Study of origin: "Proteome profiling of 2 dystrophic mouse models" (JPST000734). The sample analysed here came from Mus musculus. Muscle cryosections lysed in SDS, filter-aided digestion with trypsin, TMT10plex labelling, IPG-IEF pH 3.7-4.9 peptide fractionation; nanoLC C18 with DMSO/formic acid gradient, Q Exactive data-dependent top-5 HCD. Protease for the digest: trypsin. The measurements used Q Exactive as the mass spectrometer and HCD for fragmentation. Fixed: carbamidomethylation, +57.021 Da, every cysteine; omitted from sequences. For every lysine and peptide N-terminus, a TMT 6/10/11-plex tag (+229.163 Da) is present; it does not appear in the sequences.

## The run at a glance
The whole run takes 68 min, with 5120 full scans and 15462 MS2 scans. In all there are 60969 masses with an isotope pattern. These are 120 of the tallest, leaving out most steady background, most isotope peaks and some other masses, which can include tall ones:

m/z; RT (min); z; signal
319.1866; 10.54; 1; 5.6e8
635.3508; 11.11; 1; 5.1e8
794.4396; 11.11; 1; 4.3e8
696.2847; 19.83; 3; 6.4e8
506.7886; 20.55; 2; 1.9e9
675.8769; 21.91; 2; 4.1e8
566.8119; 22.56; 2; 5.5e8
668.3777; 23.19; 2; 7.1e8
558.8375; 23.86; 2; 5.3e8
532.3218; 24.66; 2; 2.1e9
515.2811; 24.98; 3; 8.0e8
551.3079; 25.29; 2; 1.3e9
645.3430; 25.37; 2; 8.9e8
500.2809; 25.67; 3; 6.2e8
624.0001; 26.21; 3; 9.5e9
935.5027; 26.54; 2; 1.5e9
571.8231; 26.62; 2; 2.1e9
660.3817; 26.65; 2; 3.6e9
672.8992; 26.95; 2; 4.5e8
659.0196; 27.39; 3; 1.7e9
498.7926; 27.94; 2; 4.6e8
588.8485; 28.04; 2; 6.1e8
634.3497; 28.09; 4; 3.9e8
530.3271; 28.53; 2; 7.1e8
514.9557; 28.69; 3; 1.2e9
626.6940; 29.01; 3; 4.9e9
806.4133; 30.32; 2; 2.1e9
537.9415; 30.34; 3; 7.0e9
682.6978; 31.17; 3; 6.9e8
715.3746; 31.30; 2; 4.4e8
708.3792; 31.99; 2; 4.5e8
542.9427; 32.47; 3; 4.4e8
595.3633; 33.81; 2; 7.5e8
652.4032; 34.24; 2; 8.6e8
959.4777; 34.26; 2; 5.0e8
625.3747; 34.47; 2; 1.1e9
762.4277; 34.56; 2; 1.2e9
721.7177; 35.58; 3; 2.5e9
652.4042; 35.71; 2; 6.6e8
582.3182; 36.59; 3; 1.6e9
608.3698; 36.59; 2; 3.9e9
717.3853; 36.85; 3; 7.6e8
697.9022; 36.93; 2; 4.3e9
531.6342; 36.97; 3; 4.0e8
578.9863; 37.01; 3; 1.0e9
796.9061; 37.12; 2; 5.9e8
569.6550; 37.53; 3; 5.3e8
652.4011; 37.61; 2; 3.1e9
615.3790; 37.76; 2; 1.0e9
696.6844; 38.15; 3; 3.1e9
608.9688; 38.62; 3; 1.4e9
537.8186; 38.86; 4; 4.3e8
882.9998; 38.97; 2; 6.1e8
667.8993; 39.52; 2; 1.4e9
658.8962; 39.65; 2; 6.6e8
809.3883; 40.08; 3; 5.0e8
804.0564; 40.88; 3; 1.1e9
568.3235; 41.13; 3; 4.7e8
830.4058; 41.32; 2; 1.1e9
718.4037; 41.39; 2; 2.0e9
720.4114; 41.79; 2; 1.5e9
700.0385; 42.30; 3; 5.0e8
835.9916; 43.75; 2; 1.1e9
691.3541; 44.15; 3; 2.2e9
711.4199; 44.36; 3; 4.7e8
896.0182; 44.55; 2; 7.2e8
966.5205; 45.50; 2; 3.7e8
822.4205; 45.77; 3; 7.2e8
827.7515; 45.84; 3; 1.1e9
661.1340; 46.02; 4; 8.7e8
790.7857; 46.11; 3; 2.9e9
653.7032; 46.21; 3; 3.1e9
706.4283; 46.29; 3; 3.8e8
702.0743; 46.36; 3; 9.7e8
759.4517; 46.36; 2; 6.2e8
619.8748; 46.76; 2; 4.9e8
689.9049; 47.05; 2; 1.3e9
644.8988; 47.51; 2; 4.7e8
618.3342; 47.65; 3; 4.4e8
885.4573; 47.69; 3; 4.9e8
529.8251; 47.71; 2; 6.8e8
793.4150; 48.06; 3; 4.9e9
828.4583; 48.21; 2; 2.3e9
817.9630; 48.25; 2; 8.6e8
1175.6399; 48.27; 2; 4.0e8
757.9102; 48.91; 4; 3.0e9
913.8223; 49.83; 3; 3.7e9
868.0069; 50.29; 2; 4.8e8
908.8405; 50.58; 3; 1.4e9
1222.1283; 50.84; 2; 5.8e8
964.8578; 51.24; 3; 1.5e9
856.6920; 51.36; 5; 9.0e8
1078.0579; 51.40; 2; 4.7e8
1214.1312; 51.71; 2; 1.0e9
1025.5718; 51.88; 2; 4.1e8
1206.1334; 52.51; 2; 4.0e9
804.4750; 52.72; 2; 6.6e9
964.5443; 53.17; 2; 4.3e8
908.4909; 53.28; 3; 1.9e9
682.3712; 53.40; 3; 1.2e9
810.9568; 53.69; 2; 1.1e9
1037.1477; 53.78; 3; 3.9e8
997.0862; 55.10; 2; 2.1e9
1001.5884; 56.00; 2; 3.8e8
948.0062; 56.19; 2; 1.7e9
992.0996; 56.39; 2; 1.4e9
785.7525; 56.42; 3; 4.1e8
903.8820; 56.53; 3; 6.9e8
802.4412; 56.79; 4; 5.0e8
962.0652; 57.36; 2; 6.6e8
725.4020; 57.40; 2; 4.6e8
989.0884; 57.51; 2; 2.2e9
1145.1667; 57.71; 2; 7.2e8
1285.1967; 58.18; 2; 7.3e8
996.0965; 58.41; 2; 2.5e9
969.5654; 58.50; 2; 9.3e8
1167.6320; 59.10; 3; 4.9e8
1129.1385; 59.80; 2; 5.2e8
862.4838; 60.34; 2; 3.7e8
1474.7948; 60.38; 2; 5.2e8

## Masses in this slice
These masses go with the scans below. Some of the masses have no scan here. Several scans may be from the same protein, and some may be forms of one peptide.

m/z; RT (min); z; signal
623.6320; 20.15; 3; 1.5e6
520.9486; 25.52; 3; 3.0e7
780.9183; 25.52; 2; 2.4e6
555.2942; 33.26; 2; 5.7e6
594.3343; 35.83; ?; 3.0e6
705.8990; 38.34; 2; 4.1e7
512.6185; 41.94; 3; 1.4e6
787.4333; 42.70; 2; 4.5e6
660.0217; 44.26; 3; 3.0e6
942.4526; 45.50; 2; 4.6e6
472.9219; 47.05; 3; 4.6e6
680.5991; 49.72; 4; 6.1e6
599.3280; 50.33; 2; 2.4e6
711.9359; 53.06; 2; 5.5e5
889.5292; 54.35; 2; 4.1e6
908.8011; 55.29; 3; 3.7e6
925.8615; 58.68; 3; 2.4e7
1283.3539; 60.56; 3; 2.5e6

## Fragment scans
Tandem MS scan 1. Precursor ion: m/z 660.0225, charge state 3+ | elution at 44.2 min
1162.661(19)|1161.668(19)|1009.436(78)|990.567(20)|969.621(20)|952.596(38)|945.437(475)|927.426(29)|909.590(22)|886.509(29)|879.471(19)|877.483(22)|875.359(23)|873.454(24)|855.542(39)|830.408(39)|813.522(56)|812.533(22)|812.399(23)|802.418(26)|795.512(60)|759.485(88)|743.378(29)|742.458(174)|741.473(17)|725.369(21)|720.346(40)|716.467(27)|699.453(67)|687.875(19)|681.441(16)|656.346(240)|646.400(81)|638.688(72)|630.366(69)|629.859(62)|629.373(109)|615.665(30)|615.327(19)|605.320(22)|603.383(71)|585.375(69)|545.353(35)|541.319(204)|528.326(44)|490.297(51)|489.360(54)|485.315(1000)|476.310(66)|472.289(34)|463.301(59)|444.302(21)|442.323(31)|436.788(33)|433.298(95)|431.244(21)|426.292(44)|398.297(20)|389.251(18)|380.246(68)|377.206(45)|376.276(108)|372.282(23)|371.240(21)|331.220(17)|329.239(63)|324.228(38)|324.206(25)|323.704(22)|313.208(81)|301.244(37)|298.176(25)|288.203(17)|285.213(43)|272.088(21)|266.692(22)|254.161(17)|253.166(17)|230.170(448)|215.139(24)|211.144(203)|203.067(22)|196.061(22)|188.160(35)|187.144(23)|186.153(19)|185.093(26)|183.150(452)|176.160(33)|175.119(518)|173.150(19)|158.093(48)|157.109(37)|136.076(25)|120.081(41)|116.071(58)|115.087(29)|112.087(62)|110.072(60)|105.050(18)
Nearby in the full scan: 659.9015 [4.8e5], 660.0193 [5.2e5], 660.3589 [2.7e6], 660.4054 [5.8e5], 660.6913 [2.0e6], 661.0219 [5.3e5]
Ion assignments:
ion	m/z
y1	175.119
y2	331.220
y3	444.302
y4	545.353
y5	646.400
y5 2+	323.704
y6	759.485
y6 2+	380.246
y7 2+	436.788
y8	969.621
y8 2+	485.315
y11 2+	629.859
b1	377.206
b3	605.320
b4	720.346
b7	1009.436
y1-H2O	157.109
y1-NH3	158.093
y2-H2O	313.208
y3-H2O	426.292
y4-NH3	528.326
y5-NH3	629.373
y6-H2O	741.473
y6-NH3	742.458
y6-H2O 2+	371.240
y7-NH3	855.542
y8-NH3	952.596
y8-H2O 2+	476.310
b3-CH4SO	541.319
b4-CH4SO	656.346
b5-CH4SO	743.378
b6-CH4SO	830.408
b7-CH4SO	945.437
precursor-CH4SO 3+	638.688
internal PIL	324.228
internal TTIR	472.289
imm R-NH3	112.087
intact tag	230.170
y11 2+ iso1	630.366
Leading candidate: M(ox)LDDSSDPILTTIRR
P(correct): 99%

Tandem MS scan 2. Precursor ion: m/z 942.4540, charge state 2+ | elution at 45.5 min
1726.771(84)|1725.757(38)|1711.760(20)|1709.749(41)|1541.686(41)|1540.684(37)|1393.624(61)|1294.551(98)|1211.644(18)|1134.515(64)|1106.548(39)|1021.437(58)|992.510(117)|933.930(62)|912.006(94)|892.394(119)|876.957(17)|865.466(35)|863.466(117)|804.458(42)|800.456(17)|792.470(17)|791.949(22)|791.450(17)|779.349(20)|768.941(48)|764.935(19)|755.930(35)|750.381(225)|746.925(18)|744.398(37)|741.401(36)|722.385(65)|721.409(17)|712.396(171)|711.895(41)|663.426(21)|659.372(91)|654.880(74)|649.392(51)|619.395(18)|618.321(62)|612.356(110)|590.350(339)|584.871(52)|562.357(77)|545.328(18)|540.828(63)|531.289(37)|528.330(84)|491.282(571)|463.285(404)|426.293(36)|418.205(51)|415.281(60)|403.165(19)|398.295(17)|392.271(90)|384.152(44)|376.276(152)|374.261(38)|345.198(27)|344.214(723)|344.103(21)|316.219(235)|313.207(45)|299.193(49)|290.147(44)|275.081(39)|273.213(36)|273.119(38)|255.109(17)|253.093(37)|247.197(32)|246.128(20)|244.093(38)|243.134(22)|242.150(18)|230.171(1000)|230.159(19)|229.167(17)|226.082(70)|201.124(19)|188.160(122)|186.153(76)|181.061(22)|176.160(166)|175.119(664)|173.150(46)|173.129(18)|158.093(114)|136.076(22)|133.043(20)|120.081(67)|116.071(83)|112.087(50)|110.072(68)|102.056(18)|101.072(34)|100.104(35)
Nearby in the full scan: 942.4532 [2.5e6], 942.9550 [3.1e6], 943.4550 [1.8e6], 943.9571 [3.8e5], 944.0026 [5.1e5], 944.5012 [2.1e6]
Ion assignments:
ion	m/z
y1	175.119
y2	290.147
y3	418.205
y4	531.289
y5	618.321
y7	892.394
y8	1021.437
y9	1134.515
y10	1294.551
y11	1393.624
y12	1540.684
b1	344.214
b2	491.282
b3	590.350
b4	750.381
b5	863.466
b6	992.510
b7	1106.548
y1-NH3	158.093
y2-NH3	273.119
a1	316.219
a2	463.285
a3	562.357
a4	722.385
precursor-NH3 2+	933.930
internal SL-CO	173.129
internal SL	201.124
internal EN-H2O	226.082
internal LQ	242.150
internal LE	243.134
internal EN	244.093
internal NC	275.081
internal CLE	403.165
imm Q	101.072
imm E	102.056
imm R-NH3	112.087
imm F	120.081
imm C(cam)	133.043
intact tag	230.171
y12 iso1	1541.686
Leading candidate: NFVCLENCSLQDR
P(correct): 99%

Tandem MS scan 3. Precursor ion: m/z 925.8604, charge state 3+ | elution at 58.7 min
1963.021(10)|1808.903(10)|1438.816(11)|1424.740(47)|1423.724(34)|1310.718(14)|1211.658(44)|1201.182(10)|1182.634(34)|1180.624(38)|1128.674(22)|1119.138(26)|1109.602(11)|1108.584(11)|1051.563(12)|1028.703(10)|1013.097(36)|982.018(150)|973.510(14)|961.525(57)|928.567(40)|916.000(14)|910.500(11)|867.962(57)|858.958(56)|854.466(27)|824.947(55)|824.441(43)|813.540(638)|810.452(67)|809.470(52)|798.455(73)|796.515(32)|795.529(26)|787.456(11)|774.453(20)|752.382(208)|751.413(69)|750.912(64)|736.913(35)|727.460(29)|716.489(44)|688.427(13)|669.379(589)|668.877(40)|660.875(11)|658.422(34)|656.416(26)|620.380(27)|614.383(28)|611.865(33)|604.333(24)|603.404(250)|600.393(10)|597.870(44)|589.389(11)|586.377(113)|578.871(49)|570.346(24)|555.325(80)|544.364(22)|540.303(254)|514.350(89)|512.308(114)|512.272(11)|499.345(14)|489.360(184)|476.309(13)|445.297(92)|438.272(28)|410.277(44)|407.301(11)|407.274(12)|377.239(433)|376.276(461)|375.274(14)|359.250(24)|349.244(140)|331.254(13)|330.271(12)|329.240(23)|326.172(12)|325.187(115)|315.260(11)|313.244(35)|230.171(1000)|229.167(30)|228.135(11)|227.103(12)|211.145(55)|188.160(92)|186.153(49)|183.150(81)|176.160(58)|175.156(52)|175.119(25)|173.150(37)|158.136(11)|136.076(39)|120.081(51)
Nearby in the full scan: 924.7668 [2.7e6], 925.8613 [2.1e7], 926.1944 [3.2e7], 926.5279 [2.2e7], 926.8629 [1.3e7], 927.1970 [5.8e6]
Ion assignments:
ion	m/z
y1	376.276
y2	489.360
y3	603.404
y4	716.489
y5	813.540
y5 2+	407.274
y6	928.567
y8	1128.674
y10	1438.816
b1	377.239
b2	540.303
b4	752.382
b5 2+	555.325
b6 2+	611.865
b7 2+	669.379
b8 2+	750.912
b9 2+	824.441
b10 2+	867.962
b12	1963.021
b12 2+	982.018
y1-NH3	359.250
y3-NH3	586.377
y5-NH3	796.515
b10-H2O 2+	858.958
b12-NH3 2+	973.510
a1	349.244
a2	512.308
internal PL-CO	183.150
internal PL	211.145
internal LN	228.135
internal PLN	325.187
internal LDP	326.172
internal PLNI	438.272
internal PDK	570.346
internal PDKID	798.455
internal PDKIDY	961.525
imm F	120.081
imm Y	136.076
intact tag	230.171
b8 2+ iso1	751.413
b9 2+ iso1	824.947
Leading candidate: FYPDKIDYFSLDPLNIK
P(correct): 99%

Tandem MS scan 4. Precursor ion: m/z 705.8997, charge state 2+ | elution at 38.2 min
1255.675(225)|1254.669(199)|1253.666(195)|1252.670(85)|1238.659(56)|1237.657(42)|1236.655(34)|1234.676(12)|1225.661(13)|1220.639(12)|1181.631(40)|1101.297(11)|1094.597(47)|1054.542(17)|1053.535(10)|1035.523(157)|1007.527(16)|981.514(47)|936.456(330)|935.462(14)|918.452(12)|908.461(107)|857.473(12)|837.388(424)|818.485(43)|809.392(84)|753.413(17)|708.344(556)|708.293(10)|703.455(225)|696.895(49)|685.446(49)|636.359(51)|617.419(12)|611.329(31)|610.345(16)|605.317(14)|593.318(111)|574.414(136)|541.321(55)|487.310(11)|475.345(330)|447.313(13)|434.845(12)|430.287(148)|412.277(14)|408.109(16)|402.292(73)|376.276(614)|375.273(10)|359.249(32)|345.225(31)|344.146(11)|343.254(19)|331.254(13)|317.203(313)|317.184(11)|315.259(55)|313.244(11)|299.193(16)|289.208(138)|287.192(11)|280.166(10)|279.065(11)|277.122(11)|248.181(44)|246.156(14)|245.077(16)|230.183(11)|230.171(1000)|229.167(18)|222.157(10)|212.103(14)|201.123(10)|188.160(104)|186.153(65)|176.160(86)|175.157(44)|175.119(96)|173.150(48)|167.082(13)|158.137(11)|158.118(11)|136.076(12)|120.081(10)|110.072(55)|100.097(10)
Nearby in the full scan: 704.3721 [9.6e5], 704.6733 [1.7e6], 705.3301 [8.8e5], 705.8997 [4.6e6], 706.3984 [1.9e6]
Ion assignments:
ion	m/z
y1	376.276
y2	475.345
y3	574.414
y4	703.455
y5	818.485
y6	981.514
y7	1094.597
b1	317.203
b2	430.287
b3	593.318
b4	708.344
b5	837.388
b6	936.456
b7	1035.523
y1-NH3	359.249
y4-H2O	685.446
b2-H2O	412.277
b6-H2O	918.452
a1	289.208
a2	402.292
a5	809.392
a6	908.461
a7	1007.527
precursor-H2O 2+	696.895
internal DE	245.077
internal LM(diox)	277.122
internal M(diox)D	279.065
internal DEV	344.146
internal M(diox)DE	408.109
intact tag	230.171
Leading candidate: SLM(diox)DEVVK
P(correct): 90%

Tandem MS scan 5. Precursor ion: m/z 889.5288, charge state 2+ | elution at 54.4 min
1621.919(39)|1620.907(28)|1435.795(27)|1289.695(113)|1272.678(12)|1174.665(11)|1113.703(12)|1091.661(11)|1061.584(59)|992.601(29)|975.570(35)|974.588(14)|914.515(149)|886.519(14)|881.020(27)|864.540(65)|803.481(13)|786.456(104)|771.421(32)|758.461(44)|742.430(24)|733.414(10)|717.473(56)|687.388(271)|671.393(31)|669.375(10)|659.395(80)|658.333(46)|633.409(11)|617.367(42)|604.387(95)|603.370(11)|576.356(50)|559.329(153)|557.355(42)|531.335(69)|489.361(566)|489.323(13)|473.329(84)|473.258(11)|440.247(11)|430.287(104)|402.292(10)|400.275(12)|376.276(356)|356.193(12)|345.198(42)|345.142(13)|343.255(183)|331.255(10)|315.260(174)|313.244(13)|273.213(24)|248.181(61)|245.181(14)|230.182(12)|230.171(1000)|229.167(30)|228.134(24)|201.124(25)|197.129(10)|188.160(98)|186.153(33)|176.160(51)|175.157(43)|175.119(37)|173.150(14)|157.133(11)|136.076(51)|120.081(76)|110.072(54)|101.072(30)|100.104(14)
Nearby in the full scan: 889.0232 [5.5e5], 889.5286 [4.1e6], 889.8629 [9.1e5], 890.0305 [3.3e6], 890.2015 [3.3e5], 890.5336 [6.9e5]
Ion assignments:
ion	m/z
y1	376.276
y2	489.361
y3	604.387
y4	717.473
y5	864.540
y6	992.601
y7	1091.661
y10	1435.795
b1	343.255
b2	430.287
b3	559.329
b4	687.388
b5	786.456
b6	914.515
b7	1061.584
b8	1174.665
b9	1289.695
y6-H2O	974.588
y6-NH3	975.570
b4-H2O	669.375
b9-NH3	1272.678
a1	315.260
a2	402.292
a3	531.335
a4	659.395
a5	758.461
a6	886.519
precursor-NH3 2+	881.020
internal QV	228.134
internal SEQ	345.142
internal QVQ	356.193
imm Q	101.072
imm F	120.081
intact tag	230.171
Leading candidate: ISEQVQFLDIK
P(correct): 99%

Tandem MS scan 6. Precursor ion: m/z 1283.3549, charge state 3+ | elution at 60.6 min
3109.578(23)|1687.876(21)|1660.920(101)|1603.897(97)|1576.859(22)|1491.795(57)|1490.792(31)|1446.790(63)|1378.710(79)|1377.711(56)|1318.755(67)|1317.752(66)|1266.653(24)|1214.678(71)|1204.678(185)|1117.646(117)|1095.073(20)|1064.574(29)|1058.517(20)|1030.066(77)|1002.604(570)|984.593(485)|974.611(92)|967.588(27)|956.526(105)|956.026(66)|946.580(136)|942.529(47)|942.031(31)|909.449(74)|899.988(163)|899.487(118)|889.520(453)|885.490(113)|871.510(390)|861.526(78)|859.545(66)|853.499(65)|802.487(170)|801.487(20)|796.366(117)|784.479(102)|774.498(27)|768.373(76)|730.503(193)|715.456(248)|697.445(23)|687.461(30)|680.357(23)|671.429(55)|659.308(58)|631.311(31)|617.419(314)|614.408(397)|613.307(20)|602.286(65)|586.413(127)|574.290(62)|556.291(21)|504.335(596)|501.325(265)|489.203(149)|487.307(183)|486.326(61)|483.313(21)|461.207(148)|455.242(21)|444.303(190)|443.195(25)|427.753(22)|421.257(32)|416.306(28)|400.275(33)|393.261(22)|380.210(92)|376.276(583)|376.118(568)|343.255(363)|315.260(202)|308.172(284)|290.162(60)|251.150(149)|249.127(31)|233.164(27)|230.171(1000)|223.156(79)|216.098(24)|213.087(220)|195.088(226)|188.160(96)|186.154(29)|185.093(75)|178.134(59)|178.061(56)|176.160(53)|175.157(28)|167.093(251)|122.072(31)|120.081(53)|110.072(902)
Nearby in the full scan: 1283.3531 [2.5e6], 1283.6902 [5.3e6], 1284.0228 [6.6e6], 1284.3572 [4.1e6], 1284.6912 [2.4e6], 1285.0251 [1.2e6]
Ion assignments:
ion	m/z
y1	376.276
y2	504.335
y3	617.419
y4	730.503
y5	859.545
y6	946.580
y8	1117.646
y9	1204.678
y10	1317.752
y11	1446.790
b1	343.255
b2	444.303
b3	501.325
b4	614.408
b5	715.456
b6	802.487
b7	889.520
b8	1002.604
b10	1214.678
b11	1377.711
b12	1490.792
b13	1603.897
b15 2+	899.487
b16 2+	956.026
y2-H2O	486.326
y2-NH3	487.307
b3-H2O	483.313
b5-H2O	697.445
b6-H2O	784.479
b7-H2O	871.510
b8-H2O	984.593
a1	315.260
a2	416.306
a4	586.413
a5	687.461
a6	774.498
a7	861.526
a8	974.611
internal GH-CO	167.093
internal PD-CO	185.093
internal GH	195.088
internal PD	213.087
internal SQ	216.098
internal HL-CO	223.156
internal HL	251.150
internal LGH	308.172
internal PDM(diox)	376.118
internal ILGH	421.257
internal GHLF	455.242
internal IPDM(diox)	489.203
internal PDM(diox)IL	602.286
internal PDM(diox)ILG	659.308
imm H	110.072
imm F	120.081
intact tag	230.171
b15 2+ iso1	899.988
b16 2+ iso1	956.526
y10 iso1	1318.755
b11 iso1	1378.710
Leading candidate: LTGLTSSIPDM(diox)ILGHLFSQEELSGNSELIQK
P(correct): 90%

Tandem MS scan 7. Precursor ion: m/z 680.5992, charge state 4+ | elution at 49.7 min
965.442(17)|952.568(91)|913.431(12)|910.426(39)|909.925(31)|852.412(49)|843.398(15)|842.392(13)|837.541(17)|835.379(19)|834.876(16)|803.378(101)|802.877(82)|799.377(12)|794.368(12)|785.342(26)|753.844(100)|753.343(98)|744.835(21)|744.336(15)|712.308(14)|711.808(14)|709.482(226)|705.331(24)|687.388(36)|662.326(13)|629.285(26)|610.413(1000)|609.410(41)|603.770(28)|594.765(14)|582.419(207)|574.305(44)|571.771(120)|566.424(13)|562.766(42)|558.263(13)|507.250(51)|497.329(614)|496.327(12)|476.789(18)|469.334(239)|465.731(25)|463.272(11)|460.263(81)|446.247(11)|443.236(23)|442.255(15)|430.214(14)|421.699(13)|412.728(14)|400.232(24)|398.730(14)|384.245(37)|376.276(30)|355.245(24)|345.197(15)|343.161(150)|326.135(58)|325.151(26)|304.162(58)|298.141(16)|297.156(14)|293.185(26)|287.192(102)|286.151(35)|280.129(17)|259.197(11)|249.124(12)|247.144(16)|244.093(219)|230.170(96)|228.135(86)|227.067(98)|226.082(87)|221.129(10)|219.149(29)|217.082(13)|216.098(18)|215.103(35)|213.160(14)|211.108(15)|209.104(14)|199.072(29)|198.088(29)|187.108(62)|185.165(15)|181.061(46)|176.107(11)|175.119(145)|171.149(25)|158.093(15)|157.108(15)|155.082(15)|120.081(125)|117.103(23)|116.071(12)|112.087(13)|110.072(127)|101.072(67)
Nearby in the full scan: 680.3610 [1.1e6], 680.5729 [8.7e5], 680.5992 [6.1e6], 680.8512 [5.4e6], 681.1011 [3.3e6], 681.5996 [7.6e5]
Ion assignments:
ion	m/z
y1	175.119
y2	304.162
y3	460.263
y6 2+	430.214
y7 2+	465.731
y9 2+	603.770
y11 2+	711.808
y12 2+	785.342
y13 2+	834.876
b1	287.192
b2	384.245
b3	497.329
b4	610.413
b5	709.482
b6	837.541
b7	952.568
y1-H2O	157.108
y1-NH3	158.093
y2-H2O	286.151
y3-H2O	442.255
y3-NH3	443.236
y4-NH3	558.263
y5-NH3	705.331
y6-NH3	842.392
y6-NH3 2+	421.699
y7-NH3	913.431
y9-CH4SO 2+	571.771
y9-H2O 2+	594.765
y12-CH4SO 2+	753.343
y13-CH4SO 2+	802.877
a1	259.197
a3	469.334
a4	582.419
internal LV-CO	185.165
internal DV-CO	187.108
internal TD-H2O	199.072
internal AH	209.104
internal LV	213.160
internal DV	215.103
internal QD-CO	216.098
internal TD	217.082
internal VF-CO	219.149
internal FT-CO	221.129
internal VQ	228.135
internal QD	244.093
internal VF	247.144
internal FT	249.124
internal VQD	343.161
imm Q	101.072
imm H	110.072
imm R-NH3	112.087
imm F	120.081
intact tag	230.170
y11 2+ iso1	712.308
y12-CH4SO 2+ iso1	753.844
y13-CH4SO 2+ iso1	803.378
y13 2+ iso1	835.379
Leading candidate: GPLLVQDVVFTDEM(ox)AHFDRER
P(correct): 99%

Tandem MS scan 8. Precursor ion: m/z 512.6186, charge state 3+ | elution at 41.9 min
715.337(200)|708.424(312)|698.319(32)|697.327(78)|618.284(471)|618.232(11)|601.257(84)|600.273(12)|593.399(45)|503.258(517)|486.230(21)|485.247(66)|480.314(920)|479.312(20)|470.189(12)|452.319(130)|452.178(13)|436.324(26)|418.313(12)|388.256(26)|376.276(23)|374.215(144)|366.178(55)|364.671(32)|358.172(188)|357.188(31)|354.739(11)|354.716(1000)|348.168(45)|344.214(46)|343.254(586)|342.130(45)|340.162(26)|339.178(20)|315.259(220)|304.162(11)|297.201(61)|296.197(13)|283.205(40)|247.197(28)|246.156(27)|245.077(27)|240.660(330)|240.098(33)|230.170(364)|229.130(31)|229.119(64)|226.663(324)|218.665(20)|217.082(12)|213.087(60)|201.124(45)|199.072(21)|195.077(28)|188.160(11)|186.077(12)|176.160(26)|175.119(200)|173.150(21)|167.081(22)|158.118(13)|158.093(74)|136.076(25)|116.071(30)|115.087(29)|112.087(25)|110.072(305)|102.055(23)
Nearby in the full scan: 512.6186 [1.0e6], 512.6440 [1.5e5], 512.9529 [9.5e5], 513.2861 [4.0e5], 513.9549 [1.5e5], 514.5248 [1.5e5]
Ion assignments:
ion	m/z
y1	175.119
y2	246.156
y3	374.215
y4	503.258
y5	618.284
y6	715.337
y6 2+	358.172
b1	343.254
b2	480.314
b2 2+	240.660
b3	593.399
b3 2+	297.201
b4	708.424
b4 2+	354.716
y1-NH3	158.093
y2-NH3	229.130
y3-NH3	357.188
y4-H2O	485.247
y4-NH3	486.230
y5-H2O	600.273
y5-NH3	601.257
y6-H2O	697.327
a1	315.259
a2	452.319
internal ID-CO	201.124
internal PN(deam)	213.087
internal N(deam)E-CO	217.082
internal ID	229.119
internal N(deam)E	245.077
internal PN(deam)E	342.130
internal HID	366.178
internal PN(deam)EQ	470.189
imm E	102.055
imm H	110.072
imm R-NH3	112.087
intact tag	230.170
Leading candidate: IHIDLPN(deam)EQAR
P(correct): 99%

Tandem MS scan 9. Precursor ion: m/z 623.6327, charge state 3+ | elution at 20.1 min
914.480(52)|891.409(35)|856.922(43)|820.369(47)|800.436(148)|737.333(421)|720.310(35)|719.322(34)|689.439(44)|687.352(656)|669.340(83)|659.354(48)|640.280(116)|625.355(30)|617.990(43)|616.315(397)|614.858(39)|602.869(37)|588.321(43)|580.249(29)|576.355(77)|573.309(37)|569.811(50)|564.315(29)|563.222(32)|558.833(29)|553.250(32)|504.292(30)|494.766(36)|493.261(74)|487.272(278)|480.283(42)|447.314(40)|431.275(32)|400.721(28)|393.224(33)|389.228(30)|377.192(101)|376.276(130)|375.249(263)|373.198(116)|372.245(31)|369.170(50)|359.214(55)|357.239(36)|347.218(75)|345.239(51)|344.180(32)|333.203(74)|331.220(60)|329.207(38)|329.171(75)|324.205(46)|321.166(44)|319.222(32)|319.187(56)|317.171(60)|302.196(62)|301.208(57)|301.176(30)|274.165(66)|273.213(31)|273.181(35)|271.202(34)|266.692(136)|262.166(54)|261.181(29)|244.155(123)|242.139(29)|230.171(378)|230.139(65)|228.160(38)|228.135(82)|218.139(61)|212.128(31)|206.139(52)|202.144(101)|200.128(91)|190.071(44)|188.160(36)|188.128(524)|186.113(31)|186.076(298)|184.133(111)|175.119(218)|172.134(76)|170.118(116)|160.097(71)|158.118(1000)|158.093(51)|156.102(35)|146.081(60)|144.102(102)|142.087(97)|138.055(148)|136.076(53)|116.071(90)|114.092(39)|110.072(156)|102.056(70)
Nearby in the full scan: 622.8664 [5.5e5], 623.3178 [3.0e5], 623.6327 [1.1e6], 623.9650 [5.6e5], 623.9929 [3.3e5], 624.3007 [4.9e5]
Ion assignments:
ion	m/z
y1	175.119
y5	553.250
y6	640.280
y7	737.333
y7 2+	369.170
b1	301.208
b2	372.245
b3	487.272
b4	616.315
b5	687.352
b6	800.436
b7	914.480
y1-NH3	158.093
y7-H2O	719.322
y7-NH3	720.310
y8-CH4SO	820.369
y9-CH4SO	891.409
b5-H2O	669.340
a1	273.213
a4	588.321
a5	659.354
internal PSN(-nh3)GSH	563.222
imm E	102.056
imm H	110.072
intact tag	230.171
Leading candidate: AADEALNAM(ox)PSN(-nh3)GSHR
P(correct): 70%

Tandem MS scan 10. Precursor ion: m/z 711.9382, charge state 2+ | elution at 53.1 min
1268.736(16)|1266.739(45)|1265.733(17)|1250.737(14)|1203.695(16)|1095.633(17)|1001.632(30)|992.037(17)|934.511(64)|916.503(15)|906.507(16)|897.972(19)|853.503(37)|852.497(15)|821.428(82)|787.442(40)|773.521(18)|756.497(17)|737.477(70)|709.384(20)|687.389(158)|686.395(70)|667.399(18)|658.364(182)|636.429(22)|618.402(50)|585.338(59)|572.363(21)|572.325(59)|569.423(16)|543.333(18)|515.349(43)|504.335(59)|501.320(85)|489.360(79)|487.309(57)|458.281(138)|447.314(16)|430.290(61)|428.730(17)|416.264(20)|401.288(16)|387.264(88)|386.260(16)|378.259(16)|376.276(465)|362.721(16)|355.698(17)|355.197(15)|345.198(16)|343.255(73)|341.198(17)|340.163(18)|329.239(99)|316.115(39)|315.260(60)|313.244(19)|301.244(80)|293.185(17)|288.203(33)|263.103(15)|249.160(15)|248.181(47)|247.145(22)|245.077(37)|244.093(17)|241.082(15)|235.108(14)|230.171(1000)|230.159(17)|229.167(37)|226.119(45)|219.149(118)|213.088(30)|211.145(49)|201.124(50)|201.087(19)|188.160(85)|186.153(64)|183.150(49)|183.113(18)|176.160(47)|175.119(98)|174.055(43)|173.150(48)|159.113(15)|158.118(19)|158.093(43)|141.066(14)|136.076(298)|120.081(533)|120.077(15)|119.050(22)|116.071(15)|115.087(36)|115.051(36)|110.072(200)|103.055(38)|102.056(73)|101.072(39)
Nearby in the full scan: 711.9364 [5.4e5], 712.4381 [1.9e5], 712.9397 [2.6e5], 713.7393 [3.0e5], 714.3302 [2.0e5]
Ion assignments:
ion	m/z
y1	376.276
y2	489.360
y3	636.429
y4	737.477
y5	852.497
b1	329.239
b2	458.281
b4	686.395
b5	787.442
b6	934.511
b6-H2O	916.503
a1	301.244
a2	430.290
imm E	102.056
imm F	120.081
intact tag	230.171
Leading candidate: VEIDTFIK
P(correct): 99%

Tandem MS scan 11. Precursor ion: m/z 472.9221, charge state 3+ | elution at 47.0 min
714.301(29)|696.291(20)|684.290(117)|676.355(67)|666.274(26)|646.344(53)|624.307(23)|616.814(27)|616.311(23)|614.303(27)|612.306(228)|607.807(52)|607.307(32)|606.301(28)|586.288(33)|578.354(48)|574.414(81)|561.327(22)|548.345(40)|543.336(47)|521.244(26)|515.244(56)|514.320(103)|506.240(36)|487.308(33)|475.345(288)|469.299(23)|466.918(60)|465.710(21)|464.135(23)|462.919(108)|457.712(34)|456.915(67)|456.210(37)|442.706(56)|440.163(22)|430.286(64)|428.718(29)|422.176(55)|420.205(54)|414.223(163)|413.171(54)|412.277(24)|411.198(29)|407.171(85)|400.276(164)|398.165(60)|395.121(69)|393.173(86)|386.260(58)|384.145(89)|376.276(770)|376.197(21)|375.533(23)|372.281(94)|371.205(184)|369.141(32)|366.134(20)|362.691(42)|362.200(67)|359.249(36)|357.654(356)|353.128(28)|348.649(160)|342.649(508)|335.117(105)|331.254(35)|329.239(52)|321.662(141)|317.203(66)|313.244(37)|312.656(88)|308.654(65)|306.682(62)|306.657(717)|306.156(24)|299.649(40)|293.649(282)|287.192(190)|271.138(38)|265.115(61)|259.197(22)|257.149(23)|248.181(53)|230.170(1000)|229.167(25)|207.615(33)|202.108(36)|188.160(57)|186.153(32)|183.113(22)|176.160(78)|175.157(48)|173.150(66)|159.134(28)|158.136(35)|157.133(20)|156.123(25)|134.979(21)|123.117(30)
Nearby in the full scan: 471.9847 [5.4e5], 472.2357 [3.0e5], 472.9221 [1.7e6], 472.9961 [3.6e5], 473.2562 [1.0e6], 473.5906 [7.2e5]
Relative to scan 4, the neutral mass is about 5.96 Da heavier. Recurring here: scan 4's b1, b2, y1, y2 and y3. Shifted by that mass: scan 4's b4 to 714.301.
Ion assignments:
ion	m/z
y1	376.276
y2	475.345
y3	574.414
y5 2+	428.718
b1	317.203
b2	430.286
b3	561.327
b4	714.301
y1-NH3	359.249
y5-NH3 2+	420.205
b2-H2O	412.277
b4-H2O	696.291
precursor-H2O 3+	466.918
intact tag	230.170
Leading candidate: SLMDEVVK and a calcium ion in place of two protons (+37.947 Da), position not fixed by the fragments
P(correct): 90%

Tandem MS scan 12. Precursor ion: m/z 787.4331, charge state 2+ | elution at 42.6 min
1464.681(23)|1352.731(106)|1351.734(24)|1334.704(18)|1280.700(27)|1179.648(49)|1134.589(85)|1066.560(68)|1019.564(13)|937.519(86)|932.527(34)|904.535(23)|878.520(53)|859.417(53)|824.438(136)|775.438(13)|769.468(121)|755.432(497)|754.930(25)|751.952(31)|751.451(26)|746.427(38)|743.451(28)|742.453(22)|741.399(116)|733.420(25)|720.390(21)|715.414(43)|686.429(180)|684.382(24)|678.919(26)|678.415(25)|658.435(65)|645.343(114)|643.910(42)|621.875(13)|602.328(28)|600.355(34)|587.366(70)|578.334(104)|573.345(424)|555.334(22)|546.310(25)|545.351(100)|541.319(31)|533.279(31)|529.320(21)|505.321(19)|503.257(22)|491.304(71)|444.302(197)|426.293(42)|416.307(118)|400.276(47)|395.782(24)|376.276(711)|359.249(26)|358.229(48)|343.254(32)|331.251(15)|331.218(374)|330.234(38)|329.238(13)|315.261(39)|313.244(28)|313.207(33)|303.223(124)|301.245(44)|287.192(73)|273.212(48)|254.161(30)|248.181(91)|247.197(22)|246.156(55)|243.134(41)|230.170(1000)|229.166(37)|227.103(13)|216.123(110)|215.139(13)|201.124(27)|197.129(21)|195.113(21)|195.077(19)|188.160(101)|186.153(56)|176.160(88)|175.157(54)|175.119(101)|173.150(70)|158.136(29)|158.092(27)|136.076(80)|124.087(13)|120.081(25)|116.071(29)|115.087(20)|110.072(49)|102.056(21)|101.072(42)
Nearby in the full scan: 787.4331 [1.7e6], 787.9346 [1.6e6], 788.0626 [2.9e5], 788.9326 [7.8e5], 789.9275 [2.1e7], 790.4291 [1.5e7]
Ion assignments:
ion	m/z
y1	376.276
y2	491.304
y3	578.334
y4	741.399
b1	331.218
b2	444.302
b3	573.345
b4	686.429
y1-NH3	359.249
y5-CH4SO	824.438
y6-CH4SO	937.519
y7-CH4SO	1066.560
y8-CH4SO	1179.648
b2-H2O	426.293
b3-H2O	555.334
b5-CH4SO	769.468
b6-CH4SO	932.527
b7-CH4SO	1019.564
b8-CH4SO	1134.589
a1	303.223
a2	416.307
a3	545.351
a4	658.435
precursor-CH4SO 2+	755.432
internal IELM(ox)	503.257
imm E	102.056
imm Y	136.076
intact tag	230.170
Leading candidate: TIELM(ox)YSDK
P(correct): 99%

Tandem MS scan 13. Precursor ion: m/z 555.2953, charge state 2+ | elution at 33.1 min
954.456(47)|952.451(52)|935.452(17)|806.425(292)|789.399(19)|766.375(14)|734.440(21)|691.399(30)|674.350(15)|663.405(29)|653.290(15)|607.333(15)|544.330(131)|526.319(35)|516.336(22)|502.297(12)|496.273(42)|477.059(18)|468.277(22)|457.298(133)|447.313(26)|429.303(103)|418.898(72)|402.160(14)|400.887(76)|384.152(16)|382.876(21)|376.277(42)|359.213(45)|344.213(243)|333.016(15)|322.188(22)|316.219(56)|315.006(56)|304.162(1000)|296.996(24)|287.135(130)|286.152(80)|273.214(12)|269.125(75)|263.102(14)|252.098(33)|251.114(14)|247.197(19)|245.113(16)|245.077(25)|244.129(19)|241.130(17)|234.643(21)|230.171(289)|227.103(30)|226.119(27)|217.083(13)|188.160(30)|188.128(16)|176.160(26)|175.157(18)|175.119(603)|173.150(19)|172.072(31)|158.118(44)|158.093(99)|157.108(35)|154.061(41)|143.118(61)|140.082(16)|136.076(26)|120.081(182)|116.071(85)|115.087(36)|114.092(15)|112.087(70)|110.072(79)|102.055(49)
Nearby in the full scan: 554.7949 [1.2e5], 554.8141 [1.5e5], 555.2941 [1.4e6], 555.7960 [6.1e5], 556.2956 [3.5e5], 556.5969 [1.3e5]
Ion assignments:
ion	m/z
y1	175.119
y2	304.162
y5	653.290
y6	766.375
b1	344.213
b2	457.298
b3	544.330
b4	691.399
b5	806.425
y1-H2O	157.108
y1-NH3	158.093
y2-H2O	286.152
y2-NH3	287.135
y3-NH3	402.160
b3-H2O	526.319
b5-NH3	789.399
a1	316.219
a2	429.303
a3	516.336
a4	663.405
internal DE-CO	217.083
internal DE	245.077
internal FD	263.102
imm E	102.055
imm R-NH3	112.087
imm F	120.081
intact tag	230.171
Leading candidate: NLSFDER
P(correct): 98%

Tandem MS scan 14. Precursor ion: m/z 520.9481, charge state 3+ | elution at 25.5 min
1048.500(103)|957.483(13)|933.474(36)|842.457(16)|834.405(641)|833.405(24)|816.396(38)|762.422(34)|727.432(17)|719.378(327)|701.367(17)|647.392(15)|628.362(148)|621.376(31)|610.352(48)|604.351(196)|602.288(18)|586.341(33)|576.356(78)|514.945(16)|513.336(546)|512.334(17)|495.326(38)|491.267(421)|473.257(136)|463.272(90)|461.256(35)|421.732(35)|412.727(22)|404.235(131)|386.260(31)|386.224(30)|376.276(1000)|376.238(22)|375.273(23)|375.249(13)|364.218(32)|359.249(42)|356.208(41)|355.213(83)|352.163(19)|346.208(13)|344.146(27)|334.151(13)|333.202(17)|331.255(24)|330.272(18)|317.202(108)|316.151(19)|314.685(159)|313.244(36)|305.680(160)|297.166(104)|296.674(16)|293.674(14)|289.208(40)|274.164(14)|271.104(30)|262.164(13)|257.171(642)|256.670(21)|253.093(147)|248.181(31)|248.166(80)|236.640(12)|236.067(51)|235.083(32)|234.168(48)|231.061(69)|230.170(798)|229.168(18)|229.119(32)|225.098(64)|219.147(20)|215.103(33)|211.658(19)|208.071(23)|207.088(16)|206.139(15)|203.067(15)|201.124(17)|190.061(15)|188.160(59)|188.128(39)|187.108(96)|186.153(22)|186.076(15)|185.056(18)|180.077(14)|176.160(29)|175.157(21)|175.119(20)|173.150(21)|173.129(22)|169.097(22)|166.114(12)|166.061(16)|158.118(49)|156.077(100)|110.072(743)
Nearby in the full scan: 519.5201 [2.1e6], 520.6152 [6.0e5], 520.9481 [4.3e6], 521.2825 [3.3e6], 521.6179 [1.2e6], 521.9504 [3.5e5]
Ion assignments:
ion	m/z
y1	376.276
y2	513.336
y2 2+	257.171
y3	628.362
y3 2+	314.685
y4	727.432
y4 2+	364.218
y5	842.457
y5 2+	421.732
y6	957.483
b1	317.202
b2	404.235
b3	491.267
b4	604.351
b5	719.378
b6	834.405
b7	933.474
b8	1048.500
y1-NH3	359.249
y2-H2O	495.326
y3-H2O	610.352
y3-H2O 2+	305.680
y4-H2O 2+	355.213
y5-H2O 2+	412.727
b2-H2O	386.224
b3-H2O	473.257
b4-H2O	586.341
b5-H2O	701.367
b6-H2O	816.396
a1	289.208
a2	376.238
a3	463.272
a4	576.356
precursor-H2O 3+	514.945
internal SL-CO	173.129
internal DV-CO	187.108
internal SL	201.124
internal DD-CO	203.067
internal DV	215.103
internal DH-CO	225.098
internal LD	229.119
internal DD	231.061
internal DH	253.093
internal SLD	316.151
internal LDD	344.146
internal VDH	352.163
imm H	110.072
intact tag	230.170
Leading candidate: SSSLDDVDHK
P(correct): 99%

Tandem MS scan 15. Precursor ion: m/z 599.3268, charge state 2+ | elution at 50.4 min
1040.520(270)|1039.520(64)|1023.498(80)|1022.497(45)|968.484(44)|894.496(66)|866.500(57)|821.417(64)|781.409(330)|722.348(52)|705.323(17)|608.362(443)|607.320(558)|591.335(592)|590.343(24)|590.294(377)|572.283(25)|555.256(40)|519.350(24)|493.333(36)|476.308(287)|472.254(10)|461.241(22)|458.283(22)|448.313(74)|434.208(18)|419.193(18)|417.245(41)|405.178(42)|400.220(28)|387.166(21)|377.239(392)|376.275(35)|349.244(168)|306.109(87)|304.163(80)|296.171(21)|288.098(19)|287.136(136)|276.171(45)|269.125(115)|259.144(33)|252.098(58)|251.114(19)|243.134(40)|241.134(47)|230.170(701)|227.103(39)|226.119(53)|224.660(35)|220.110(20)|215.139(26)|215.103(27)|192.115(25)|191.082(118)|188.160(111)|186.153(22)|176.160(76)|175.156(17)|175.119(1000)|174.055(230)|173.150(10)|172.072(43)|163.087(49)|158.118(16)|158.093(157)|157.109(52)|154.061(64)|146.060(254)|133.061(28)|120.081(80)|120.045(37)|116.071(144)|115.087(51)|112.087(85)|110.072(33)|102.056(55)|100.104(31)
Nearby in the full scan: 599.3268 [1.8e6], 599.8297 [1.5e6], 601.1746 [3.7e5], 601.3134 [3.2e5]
Ion assignments:
ion	m/z
y1	175.119
y2	304.163
y3	417.245
y4	607.320
y5	722.348
y6	821.417
b1	377.239
b2	476.308
b3	591.335
b4	781.409
b5	894.496
y1-H2O	157.109
y1-NH3	158.093
y2-NH3	287.136
y3-NH3	400.220
y4-NH3	590.294
y5-NH3	705.323
a1	349.244
a2	448.313
a5	866.500
internal VD	215.103
internal IE-CO	215.139
internal IE	243.134
internal DW(kyn)	306.109
internal VDW(kyn)	405.178
internal DW(kyn)I	419.193
imm E	102.056
imm R-NH3	112.087
imm F	120.081
intact tag	230.170
Leading candidate: FVDW(kyn)IER
P(correct): 90%

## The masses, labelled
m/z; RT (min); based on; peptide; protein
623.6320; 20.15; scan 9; AADEALNAM(ox)PSN(-nh3)GSHR (uncertain); Stim1, if the peptide is right
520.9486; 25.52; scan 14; SSSLDDVDHK; Stim1
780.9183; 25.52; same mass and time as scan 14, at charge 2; SSSLDDVDHK; Stim1
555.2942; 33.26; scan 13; NLSFDER; Usp25
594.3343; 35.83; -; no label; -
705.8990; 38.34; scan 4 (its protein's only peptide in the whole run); SLM(diox)DEVVK; Pgk1 (rests on one peptide)
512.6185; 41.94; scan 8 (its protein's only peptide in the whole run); IHIDLPN(deam)EQAR; Psmc6 (rests on one peptide)
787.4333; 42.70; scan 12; TIELM(ox)YSDK; Usp25
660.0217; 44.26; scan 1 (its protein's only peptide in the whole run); M(ox)LDDSSDPILTTIRR; Gys1 (rests on one peptide)
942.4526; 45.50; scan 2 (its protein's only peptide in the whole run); NFVCLENCSLQDR; Ppp1r3c (rests on one peptide)
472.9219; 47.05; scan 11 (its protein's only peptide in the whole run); SLMDEVVK with a calcium ion in place of two protons (+37.947 Da) (unlocalised); Pgk1 (rests on one peptide)
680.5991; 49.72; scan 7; GPLLVQDVVFTDEM(ox)AHFDRER; Cat
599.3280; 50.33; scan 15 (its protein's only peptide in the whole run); FVDW(kyn)IER; Plg (rests on one peptide)
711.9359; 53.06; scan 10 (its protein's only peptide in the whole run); VEIDTFIK; Usp20 (rests on one peptide)
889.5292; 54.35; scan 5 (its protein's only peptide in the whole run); ISEQVQFLDIK; Ifit1 (rests on one peptide)
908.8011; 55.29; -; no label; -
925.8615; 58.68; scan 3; FYPDKIDYFSLDPLNIK; Ehbp1l1
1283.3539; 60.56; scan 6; LTGLTSSIPDM(diox)ILGHLFSQEELSGNSELIQK; Ndrg2

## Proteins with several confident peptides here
- Scans 12 and 13: 2 peptides of Ubiquitin carboxyl-terminal hydrolase 25 (Usp25, P57080). These scans cover residues 577-585 and 833-839 of its 1055 residues.